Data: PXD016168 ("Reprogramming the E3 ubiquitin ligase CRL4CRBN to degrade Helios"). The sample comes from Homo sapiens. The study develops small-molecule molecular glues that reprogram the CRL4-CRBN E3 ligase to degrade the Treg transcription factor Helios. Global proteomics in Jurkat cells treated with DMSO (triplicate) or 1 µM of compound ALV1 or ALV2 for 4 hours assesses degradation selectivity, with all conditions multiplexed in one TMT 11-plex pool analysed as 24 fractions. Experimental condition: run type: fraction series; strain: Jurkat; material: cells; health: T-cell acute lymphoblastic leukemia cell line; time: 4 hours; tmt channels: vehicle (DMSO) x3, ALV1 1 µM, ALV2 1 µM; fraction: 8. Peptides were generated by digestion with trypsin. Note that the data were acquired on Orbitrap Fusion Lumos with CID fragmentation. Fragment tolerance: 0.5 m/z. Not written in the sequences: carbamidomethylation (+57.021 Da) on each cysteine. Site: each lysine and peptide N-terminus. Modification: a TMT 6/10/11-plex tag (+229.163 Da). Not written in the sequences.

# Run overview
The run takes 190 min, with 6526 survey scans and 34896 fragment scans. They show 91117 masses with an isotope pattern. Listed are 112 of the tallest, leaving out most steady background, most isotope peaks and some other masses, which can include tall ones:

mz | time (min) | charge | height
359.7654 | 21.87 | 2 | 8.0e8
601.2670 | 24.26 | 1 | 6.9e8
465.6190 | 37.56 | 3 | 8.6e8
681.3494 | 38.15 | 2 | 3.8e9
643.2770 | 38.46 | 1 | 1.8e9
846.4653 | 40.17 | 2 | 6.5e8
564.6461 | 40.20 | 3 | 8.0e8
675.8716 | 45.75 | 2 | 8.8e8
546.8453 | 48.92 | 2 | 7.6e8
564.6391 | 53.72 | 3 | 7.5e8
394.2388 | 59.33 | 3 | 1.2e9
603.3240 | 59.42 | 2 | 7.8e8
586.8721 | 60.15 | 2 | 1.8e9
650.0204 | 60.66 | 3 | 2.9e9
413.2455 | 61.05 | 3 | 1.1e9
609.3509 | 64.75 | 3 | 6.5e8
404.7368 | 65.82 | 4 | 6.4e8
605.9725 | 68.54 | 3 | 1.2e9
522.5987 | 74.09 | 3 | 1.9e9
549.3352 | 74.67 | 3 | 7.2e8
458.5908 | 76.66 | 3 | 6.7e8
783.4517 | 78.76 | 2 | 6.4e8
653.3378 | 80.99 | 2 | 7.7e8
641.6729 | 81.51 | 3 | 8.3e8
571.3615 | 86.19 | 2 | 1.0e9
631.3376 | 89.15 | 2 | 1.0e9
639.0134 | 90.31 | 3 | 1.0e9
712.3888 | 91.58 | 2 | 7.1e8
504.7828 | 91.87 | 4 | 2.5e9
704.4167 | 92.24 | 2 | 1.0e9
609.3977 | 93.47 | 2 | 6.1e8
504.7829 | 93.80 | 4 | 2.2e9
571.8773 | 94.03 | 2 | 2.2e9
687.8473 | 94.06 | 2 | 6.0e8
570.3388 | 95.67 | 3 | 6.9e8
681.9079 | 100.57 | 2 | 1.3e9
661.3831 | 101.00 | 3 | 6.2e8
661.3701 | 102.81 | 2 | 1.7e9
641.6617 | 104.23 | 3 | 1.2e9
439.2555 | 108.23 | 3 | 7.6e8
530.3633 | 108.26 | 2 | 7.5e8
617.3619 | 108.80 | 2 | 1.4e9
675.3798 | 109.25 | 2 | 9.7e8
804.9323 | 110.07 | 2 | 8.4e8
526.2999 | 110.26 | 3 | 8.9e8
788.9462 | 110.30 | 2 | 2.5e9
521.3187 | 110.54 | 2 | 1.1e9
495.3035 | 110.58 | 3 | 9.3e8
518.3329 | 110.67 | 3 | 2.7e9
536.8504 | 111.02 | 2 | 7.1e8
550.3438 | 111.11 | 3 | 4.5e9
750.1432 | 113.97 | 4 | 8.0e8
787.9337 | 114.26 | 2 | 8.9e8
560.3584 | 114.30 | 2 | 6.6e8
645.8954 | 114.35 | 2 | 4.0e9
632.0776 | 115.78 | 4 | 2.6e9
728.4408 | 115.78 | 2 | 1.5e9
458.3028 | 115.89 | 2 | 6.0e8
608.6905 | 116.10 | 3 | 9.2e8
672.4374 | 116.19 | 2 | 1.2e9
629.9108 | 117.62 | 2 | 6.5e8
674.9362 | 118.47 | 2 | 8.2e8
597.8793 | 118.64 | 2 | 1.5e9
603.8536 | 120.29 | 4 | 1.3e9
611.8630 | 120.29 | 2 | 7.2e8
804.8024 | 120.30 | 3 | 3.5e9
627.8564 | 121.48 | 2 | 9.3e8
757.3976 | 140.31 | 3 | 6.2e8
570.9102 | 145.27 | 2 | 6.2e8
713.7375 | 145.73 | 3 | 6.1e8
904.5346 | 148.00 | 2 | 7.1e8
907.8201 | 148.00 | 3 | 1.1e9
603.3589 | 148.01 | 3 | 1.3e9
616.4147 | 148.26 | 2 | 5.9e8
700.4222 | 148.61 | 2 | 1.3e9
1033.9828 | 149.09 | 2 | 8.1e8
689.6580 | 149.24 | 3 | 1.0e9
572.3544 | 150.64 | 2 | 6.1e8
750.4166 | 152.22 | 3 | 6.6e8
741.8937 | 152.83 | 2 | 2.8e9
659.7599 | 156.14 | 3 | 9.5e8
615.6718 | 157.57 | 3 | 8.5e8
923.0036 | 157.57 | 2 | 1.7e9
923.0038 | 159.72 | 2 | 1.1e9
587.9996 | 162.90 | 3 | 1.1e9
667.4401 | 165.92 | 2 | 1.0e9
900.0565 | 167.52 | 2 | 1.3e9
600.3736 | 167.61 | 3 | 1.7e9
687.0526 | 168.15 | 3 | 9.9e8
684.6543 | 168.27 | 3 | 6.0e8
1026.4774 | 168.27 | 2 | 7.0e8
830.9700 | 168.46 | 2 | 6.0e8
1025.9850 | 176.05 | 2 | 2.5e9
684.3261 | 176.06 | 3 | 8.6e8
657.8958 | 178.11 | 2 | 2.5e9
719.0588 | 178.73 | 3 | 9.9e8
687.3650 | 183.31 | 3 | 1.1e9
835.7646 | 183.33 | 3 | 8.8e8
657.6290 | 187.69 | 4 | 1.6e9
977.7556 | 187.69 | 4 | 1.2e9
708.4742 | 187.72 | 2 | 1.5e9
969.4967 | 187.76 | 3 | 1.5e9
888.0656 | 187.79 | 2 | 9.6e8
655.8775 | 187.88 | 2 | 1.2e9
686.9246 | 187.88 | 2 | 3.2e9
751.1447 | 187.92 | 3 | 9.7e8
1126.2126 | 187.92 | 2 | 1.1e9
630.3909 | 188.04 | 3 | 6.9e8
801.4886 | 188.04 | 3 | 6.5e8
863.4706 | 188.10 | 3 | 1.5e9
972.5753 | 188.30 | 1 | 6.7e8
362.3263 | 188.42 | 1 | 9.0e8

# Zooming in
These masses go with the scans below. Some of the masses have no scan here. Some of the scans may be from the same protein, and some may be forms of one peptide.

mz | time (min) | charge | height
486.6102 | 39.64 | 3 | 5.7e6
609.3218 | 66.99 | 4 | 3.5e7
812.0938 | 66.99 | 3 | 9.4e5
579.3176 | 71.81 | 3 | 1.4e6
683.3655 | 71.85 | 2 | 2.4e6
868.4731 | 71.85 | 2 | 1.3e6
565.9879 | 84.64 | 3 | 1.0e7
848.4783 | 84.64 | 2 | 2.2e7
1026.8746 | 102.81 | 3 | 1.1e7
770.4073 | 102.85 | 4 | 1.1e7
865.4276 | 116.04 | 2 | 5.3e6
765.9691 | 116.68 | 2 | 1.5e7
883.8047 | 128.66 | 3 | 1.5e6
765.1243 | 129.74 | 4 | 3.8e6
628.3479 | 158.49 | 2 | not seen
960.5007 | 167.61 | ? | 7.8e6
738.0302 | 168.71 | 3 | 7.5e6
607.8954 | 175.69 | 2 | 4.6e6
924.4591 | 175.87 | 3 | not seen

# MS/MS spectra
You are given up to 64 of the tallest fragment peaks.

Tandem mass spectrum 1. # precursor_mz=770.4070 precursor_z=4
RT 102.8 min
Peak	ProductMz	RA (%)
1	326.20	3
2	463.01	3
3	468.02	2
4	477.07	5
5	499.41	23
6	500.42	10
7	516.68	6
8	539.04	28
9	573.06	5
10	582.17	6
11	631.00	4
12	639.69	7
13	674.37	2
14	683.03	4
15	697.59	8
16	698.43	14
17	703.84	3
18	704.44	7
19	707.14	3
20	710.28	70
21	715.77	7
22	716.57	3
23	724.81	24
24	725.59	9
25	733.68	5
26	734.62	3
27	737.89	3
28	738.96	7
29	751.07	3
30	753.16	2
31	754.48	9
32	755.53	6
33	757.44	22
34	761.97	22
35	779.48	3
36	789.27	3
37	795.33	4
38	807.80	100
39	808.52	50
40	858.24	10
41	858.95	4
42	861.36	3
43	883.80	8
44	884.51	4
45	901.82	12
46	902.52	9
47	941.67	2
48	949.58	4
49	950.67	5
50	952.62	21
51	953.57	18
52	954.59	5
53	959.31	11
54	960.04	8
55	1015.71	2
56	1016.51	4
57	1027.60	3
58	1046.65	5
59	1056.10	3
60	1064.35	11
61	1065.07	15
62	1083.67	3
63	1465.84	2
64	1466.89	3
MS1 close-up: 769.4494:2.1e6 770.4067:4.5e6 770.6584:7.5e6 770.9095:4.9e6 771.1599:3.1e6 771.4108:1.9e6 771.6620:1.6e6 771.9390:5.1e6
Candidates:
  VAVPTGPTPLDSTPPGGAPHPLTGQEEAR, 0.90
Fragment matches:
mz,ion
710.28,y14^2
807.80,y16^2
539.04,y16^3
858.24,y17^2
901.82,y18^2
959.31,y19^2
1015.71,y20^2
1064.35,y21^2
499.41,b3
697.59,b5
754.48,b6
952.62,b8
1465.84,b13
500.42,b3+i

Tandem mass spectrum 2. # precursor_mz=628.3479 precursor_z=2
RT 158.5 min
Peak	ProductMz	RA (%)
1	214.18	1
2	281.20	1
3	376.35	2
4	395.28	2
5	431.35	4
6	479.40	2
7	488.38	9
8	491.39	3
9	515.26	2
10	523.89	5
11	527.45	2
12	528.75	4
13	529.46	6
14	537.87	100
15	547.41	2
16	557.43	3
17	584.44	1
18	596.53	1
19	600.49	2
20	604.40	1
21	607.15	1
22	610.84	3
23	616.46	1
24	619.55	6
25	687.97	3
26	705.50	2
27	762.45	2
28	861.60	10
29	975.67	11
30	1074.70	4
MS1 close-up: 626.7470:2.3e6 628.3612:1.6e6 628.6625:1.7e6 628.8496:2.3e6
Candidates:
  LGFGTGVNVY, 0.99
Fragment matches:
mz,ion
281.20,y2
395.28,y3
547.41,b3
604.40,b4
705.50,b5
861.60,b7
975.67,b8
1074.70,b9
529.46,b3-H2O
619.55,precursor-H2O^2

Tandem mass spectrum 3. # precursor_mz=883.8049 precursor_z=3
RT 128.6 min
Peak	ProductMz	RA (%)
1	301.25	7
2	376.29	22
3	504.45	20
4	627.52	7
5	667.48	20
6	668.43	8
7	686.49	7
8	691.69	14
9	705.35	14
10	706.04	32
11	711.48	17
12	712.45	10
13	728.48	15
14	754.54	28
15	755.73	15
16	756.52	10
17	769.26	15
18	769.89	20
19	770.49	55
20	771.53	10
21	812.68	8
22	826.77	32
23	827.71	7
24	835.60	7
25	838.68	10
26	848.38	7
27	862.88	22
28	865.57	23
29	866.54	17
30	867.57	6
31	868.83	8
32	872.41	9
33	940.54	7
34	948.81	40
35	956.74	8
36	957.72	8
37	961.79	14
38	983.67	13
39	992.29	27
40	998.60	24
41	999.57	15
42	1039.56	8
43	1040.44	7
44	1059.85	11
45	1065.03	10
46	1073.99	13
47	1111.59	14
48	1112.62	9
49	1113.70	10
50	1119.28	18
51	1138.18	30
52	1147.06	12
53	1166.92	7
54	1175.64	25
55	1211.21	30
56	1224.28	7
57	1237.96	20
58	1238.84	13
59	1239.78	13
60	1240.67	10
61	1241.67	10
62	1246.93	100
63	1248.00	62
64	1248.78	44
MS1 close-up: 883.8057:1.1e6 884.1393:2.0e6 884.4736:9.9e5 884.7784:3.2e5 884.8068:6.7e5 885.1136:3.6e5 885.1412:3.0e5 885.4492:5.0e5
Candidates:
  ALGTRPPINMEELDESYQK, 0.99
Fragment matches:
mz,ion
376.29,y1
504.45,y2
667.48,y3
754.54,y4
998.60,y6
1111.59,y7
1240.67,y8
961.79,y14^2
1039.56,y15^2
301.25,b1
728.48,b5
705.35,b11^2
769.89,b12^2
826.77,b13^2
948.81,b15^2
992.29,b16^2
865.57,y5-H2O
711.48,b5-NH3
668.43,y3+i
755.73,y4+i
999.57,y6+i
1112.62,y7+i
1241.67,y8+i

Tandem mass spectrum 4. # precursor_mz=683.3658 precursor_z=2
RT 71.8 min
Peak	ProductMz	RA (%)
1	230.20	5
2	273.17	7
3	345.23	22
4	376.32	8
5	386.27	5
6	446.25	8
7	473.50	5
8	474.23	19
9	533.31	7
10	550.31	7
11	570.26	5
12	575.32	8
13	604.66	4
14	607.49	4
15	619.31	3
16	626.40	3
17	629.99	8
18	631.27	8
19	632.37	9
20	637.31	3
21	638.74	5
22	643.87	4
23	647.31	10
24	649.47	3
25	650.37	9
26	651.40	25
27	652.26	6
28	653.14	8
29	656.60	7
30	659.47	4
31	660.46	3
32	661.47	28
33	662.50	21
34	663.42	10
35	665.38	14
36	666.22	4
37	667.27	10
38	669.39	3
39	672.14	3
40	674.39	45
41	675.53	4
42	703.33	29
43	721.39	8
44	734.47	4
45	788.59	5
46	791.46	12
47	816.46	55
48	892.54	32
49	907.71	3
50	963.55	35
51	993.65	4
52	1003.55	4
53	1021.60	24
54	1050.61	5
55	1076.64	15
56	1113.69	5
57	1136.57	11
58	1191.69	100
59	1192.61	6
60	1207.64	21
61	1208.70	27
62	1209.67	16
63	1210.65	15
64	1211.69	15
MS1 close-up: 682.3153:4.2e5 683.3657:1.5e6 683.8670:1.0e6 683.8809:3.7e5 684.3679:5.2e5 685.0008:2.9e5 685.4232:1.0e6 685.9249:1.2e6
Candidates:
  DETGAIFIDR, 0.99
Fragment matches:
mz,ion
550.31,y4
663.42,y5
734.47,y6
791.46,y7
892.54,y8
1021.60,y9
345.23,b1
474.23,b2
575.32,b3
632.37,b4
703.33,b5
816.46,b6
963.55,b7
1076.64,b8
1191.69,b9
273.17,y2-NH3
386.27,y3-NH3
533.31,y4-NH3
1003.55,y9-H2O
446.25,a2
674.39,precursor-H2O^2
1192.61,b9+i

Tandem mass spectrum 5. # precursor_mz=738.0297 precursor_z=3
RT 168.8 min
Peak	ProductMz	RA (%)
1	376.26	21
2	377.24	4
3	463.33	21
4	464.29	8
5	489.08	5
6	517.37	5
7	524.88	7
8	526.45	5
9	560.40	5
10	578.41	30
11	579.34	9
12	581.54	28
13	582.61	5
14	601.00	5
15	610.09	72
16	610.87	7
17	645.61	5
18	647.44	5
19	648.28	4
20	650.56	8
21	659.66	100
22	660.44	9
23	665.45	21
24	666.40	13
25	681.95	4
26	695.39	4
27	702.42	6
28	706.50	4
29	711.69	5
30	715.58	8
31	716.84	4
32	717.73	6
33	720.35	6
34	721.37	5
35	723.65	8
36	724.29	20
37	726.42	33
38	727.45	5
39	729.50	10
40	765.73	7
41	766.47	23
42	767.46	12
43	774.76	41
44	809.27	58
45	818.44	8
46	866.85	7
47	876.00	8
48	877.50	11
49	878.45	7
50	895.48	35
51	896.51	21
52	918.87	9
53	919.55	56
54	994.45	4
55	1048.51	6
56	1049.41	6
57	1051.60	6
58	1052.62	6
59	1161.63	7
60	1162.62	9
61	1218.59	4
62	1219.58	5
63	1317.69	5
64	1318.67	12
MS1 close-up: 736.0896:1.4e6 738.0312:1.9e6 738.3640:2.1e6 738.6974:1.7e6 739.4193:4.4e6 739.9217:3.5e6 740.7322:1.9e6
Candidates: unknown

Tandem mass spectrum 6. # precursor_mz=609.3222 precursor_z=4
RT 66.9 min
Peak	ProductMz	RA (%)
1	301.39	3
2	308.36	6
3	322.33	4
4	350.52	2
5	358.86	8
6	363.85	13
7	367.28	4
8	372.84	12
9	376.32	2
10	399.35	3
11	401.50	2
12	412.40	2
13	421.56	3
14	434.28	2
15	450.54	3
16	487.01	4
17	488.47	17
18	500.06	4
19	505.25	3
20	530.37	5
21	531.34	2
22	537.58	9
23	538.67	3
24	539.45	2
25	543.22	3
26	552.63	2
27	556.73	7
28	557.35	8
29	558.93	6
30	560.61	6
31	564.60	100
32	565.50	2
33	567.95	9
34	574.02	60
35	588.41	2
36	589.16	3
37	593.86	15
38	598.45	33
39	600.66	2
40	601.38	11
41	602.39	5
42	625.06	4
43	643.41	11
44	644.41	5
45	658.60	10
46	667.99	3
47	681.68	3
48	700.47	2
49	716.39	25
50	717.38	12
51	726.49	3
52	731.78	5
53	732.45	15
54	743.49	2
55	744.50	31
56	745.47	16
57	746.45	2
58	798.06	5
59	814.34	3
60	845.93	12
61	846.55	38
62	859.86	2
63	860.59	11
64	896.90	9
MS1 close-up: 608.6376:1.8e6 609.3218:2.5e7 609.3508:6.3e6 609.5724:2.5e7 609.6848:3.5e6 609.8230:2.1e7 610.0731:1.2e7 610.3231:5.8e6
Candidates:
  HYITPMM(+15.99)ELKPNAGSDR, 0.90
  HYITPM(+15.99)MELKPNAGSDR, 0.10
The fragments leave the site open.
Fragment matches, assuming the first:
mz,ion
505.25,y5
716.39,y7
537.58,y8^2
593.86,y9^2
658.60,y10^2
488.47,y11^3
845.93,y13^2
564.60,y13^3
896.90,y14^2
598.45,y14^3
367.28,b1
530.37,b2
643.41,b3
744.50,b4
372.84,b4^2
574.02,b10^3
601.38,y6-H2O
726.49,b4-H2O
531.34,b2+i
644.41,b3+i
717.38,y7+i
745.47,b4+i

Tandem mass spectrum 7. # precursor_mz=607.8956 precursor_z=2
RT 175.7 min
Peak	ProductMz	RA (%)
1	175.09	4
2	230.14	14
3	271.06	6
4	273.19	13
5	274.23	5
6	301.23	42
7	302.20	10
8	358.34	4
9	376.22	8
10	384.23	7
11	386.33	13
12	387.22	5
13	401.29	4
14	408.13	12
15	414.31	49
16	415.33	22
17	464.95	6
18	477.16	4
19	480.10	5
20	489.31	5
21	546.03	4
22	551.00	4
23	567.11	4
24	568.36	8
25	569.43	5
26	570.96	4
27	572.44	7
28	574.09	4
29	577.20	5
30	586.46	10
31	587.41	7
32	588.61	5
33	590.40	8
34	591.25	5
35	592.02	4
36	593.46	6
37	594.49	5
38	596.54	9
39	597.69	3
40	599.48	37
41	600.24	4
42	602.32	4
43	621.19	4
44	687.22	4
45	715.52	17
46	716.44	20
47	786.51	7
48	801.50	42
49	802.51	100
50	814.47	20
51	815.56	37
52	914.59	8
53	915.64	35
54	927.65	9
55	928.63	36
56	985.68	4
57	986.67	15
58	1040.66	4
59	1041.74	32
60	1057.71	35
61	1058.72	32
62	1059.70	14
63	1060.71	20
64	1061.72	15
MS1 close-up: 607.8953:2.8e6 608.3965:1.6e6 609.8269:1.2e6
Candidates:
  ALPGFVLLR, 0.99
Fragment matches:
mz,ion
175.09,y1
401.29,y3
801.50,y7
914.59,y8
301.23,b1
414.31,b2
568.36,b4
715.52,b5
814.47,b6
927.65,b7
1040.66,b8
384.23,y3-NH3
273.19,a1
386.33,a2
786.51,a6

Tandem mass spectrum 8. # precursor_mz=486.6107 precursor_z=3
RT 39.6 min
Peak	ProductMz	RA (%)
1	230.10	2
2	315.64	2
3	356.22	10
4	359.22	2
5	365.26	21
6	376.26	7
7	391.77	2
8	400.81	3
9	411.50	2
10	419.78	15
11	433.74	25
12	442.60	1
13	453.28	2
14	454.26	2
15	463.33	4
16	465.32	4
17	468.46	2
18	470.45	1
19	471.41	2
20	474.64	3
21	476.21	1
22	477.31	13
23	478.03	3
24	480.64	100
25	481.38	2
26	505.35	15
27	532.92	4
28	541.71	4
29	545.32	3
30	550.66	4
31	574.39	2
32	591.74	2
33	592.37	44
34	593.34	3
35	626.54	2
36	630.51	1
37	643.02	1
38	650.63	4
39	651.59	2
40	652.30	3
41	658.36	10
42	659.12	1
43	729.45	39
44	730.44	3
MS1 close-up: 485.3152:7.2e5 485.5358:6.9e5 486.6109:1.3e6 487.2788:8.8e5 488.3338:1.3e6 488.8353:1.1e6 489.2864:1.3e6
Candidates:
  EWIAHSEK, 0.99
Fragment matches:
mz,ion
376.26,y1
505.35,y2
592.37,y3
400.81,y5^2
545.32,b2
658.36,b3
433.74,b5^2
477.31,b6^2
532.92,b7-H2O^2
356.22,b4-H2O^2 or y4-H2O^2
365.26,y4^2 or b4^2
729.45,y4 or b4
480.64,precursor-H2O^3
593.34,y3+i

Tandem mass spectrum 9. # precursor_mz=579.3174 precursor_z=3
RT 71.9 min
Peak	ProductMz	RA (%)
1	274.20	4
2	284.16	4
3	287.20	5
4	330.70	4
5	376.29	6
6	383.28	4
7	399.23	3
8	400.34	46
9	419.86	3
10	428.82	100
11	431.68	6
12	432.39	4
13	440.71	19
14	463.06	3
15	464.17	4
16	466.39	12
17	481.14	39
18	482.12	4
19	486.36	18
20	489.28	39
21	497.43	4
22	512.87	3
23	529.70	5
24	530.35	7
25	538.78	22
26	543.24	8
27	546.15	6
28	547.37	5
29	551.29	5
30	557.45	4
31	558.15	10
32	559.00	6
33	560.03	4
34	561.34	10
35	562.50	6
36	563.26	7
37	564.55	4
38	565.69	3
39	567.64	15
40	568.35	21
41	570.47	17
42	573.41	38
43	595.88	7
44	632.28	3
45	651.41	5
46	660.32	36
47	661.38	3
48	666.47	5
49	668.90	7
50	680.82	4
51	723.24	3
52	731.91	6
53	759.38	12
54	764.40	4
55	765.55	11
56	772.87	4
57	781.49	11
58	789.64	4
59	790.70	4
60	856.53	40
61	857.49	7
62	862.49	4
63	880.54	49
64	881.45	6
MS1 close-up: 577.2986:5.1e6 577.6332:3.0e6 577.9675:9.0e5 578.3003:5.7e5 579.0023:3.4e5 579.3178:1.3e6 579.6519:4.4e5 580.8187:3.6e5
Candidates:
  AVPPGNDPVSPAMVR, 0.99
Fragment matches:
mz,ion
274.20,y2
573.41,y5
660.32,y6
759.38,y7
856.53,y8
428.82,y8^2
486.36,y9^2
668.90,y13^2
400.34,b2
497.43,b3
651.41,b5
765.55,b6
880.54,b7
440.71,b7^2
489.28,b8^2
538.78,b9^2
781.49,b14^2
862.49,b7-H2O
661.38,y6+i
857.49,y8+i
881.45,b7+i

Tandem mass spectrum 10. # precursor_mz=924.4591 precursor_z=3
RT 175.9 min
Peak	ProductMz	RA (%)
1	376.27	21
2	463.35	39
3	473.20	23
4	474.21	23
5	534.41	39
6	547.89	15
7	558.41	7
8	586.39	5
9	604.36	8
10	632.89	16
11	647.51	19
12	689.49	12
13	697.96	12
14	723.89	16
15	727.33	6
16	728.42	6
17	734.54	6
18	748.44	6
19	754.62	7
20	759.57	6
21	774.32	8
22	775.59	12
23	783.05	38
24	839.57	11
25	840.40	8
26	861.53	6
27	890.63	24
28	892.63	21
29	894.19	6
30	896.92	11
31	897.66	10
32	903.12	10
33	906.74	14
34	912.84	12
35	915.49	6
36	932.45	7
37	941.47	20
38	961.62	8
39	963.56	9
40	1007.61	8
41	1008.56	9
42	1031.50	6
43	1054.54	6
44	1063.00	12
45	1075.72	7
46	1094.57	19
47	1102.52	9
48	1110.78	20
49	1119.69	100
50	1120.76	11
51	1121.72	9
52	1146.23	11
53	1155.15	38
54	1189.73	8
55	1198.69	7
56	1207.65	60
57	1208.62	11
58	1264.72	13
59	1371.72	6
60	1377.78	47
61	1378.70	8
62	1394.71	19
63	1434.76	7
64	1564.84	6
Candidates:
  ISQMCNMLGLGDM(+15.99)NADQLASK, 0.99
Fragment matches:
mz,ion
376.27,y1
463.35,y2
534.41,y3
647.51,y4
775.59,y5
890.63,y6
961.62,y7
1075.72,y8
1394.71,y11
697.96,y11^2
754.62,y12^2
1564.84,y13
783.05,y13^2
839.57,y14^2
558.41,b3
963.56,b6
1094.57,b7
547.89,b7^2
1207.65,b8
1264.72,b9
632.89,b9^2
1377.78,b10
1434.76,b11
941.47,b15^2
1063.00,b17^2
1119.69,b18^2
1155.15,b19^2
1198.69,b20^2
932.45,b15-H2O^2
1110.78,b18-H2O^2
1146.23,b19-H2O^2
689.49,b4 or b10^2
1208.62,b8+i
1378.70,b10+i

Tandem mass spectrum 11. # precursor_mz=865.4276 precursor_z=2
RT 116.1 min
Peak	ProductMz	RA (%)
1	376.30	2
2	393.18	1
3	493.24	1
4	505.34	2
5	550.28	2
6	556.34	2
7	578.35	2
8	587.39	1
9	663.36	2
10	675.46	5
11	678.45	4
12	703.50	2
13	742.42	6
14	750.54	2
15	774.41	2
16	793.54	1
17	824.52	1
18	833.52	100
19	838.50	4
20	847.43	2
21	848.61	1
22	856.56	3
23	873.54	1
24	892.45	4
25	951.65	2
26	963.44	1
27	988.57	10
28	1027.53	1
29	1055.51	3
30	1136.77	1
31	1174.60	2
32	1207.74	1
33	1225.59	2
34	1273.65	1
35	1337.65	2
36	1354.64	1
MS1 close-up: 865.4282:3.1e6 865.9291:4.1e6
Candidates:
  YYFAVDTM(+15.99)YVGR, 0.99
Fragment matches:
mz,ion
742.42,y6
1337.65,y11
774.41,b4
988.57,b6
505.34,y9-H2O^2
675.46,a3

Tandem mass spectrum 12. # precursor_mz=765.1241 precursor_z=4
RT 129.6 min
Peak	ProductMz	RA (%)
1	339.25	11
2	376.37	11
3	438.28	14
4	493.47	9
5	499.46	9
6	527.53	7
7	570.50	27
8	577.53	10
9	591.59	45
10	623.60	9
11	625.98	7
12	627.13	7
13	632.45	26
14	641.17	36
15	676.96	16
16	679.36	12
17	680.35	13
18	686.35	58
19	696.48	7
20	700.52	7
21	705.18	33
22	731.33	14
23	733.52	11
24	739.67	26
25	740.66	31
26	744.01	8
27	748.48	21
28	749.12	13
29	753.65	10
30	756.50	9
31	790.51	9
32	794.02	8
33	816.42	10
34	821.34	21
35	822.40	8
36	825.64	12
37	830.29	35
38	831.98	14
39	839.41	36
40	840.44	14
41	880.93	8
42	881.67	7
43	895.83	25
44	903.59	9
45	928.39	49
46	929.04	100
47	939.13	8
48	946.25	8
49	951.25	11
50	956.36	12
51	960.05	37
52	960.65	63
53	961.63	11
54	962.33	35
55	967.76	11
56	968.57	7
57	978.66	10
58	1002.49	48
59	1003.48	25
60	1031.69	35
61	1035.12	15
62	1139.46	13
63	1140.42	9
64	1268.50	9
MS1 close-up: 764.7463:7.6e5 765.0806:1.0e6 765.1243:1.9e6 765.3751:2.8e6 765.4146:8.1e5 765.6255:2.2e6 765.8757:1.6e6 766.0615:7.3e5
Candidates:
  IRPISSIGQVQSYMEHYCNSSTDR, 0.99
Fragment matches:
mz,ion
679.36,y6
839.41,y7
1002.49,y8
1139.46,y9
570.50,y9^2
1268.50,y10
700.52,y11^2
825.64,y13^2
939.13,y15^2
1031.69,y17^2
499.46,b2
527.53,b8^2
591.59,b9^2
641.17,b10^2
705.18,b11^2
748.48,b12^2
830.29,b13^2
895.83,b14^2
960.05,b15^2
686.35,b16^3
740.66,b17^3
794.02,b18^3
831.98,b19^3
978.66,b7-H2O
739.67,b12-H2O^2
951.25,b15-H2O^2
840.44,y7+i
1003.48,y8+i
1140.42,y9+i

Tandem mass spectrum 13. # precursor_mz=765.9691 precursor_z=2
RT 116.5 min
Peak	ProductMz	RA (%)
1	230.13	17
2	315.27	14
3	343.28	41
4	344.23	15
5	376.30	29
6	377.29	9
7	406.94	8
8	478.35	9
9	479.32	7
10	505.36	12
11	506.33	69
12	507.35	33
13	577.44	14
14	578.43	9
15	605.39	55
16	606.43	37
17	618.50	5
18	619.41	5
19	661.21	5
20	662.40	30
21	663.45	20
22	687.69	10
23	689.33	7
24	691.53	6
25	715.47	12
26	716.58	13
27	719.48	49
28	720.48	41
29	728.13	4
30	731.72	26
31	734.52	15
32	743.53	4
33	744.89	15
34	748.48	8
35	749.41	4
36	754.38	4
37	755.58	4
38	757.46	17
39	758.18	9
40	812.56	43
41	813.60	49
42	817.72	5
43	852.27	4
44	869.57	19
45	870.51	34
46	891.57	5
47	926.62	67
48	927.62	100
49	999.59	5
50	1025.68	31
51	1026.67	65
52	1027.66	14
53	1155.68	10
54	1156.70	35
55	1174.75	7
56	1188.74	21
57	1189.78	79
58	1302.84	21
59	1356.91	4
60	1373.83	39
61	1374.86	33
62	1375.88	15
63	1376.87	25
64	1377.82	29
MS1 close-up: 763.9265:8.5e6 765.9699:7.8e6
Candidates:
  LYVGGPPLEK, 0.99
Fragment matches:
mz,ion
376.30,y1
505.36,y2
618.50,y3
715.47,y4
812.56,y5
406.94,y5^2
869.57,y6
926.62,y7
1025.68,y8
1188.74,y9
343.28,b1
506.33,b2
605.39,b3
662.40,b4
719.48,b5
1026.67,b8
1155.68,b9
315.27,a1
478.35,a2
577.44,a3
691.53,a5
377.29,y1+i
1027.66,b8+i

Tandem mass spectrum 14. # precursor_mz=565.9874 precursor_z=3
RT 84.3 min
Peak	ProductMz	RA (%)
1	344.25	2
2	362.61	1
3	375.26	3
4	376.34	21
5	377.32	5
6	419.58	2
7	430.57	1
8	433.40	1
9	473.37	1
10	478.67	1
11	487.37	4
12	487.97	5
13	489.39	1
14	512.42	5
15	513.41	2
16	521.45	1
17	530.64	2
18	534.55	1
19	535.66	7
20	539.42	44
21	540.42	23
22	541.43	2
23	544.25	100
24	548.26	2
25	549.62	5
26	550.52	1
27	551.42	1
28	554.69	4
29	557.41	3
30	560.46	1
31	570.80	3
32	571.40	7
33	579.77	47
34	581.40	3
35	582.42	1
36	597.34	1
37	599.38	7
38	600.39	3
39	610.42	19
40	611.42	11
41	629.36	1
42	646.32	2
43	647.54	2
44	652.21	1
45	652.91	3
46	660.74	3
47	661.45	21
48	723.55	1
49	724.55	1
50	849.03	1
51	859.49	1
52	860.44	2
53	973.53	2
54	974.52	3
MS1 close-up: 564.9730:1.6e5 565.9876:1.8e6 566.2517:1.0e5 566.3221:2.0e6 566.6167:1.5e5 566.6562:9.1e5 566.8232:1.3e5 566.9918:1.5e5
Candidates:
  NPASPYNLAYK, 0.99
Fragment matches:
mz,ion
376.34,y1
539.42,y2
610.42,y3
549.62,y7^2
344.25,b1
512.42,b3
599.38,b4
973.53,b7
487.37,b7^2
544.25,b8^2
579.77,b9^2
581.40,b4-H2O
571.40,a4
377.32,y1+i
513.41,b3+i
582.42,b4-H2O+i
600.39,b4+i

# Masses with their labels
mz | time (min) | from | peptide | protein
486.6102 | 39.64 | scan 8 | EWIAHSEK | SPACA9
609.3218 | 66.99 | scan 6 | HYITPMM(+15.99)ELKPNAGSDR (site uncertain) | RANBP1
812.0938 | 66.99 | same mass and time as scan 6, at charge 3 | HYITPMM(+15.99)ELKPNAGSDR (site uncertain) | RANBP1
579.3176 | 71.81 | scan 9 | AVPPGNDPVSPAMVR | USP19
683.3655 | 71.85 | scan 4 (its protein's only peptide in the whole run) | DETGAIFIDR | KCTD3 (or a close relative) (rests on one peptide)
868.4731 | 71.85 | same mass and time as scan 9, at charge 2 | AVPPGNDPVSPAMVR | USP19
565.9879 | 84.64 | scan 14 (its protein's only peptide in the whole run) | NPASPYNLAYK | ATP6AP2 (rests on one peptide)
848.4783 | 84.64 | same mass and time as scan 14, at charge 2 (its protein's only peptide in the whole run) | NPASPYNLAYK | ATP6AP2 (rests on one peptide)
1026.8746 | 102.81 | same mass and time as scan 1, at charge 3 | VAVPTGPTPLDSTPPGGAPHPLTGQEEAR | USP19
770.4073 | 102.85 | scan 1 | VAVPTGPTPLDSTPPGGAPHPLTGQEEAR | USP19
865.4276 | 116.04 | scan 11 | YYFAVDTM(+15.99)YVGR | YIF1B
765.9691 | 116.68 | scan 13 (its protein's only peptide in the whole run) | LYVGGPPLEK | POLG (rests on one peptide)
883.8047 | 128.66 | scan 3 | ALGTRPPINMEELDESYQK | PBK
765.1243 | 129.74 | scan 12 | IRPISSIGQVQSYMEHYCNSSTDR | SPACA9
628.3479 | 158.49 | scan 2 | LGFGTGVNVY | PBK
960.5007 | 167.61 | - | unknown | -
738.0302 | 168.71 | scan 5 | unknown | -
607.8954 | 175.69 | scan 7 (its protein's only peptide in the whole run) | ALPGFVLLR | SLC29A3 (rests on one peptide)
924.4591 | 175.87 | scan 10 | ISQMCNMLGLGDM(+15.99)NADQLASK | GET3

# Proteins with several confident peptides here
- Scans 1 and 9: 2 peptides of Ubiquitin carboxyl-terminal hydrolase 19 (USP19, O94966). These scans cover residues 235-249 and 395-423 of its 1318 residues.
- Scans 2 and 3: 2 peptides of Lymphokine-activated killer T-cell-originated protein kinase (PBK, Q96KB5). These scans cover residues 38-47 and 274-292 of its 322 residues.
- Scans 8 and 12: 2 peptides of Sperm acrosome-associated protein 9 (SPACA9, Q96E40). These scans cover residues 40-63 and 150-157 of its 222 residues.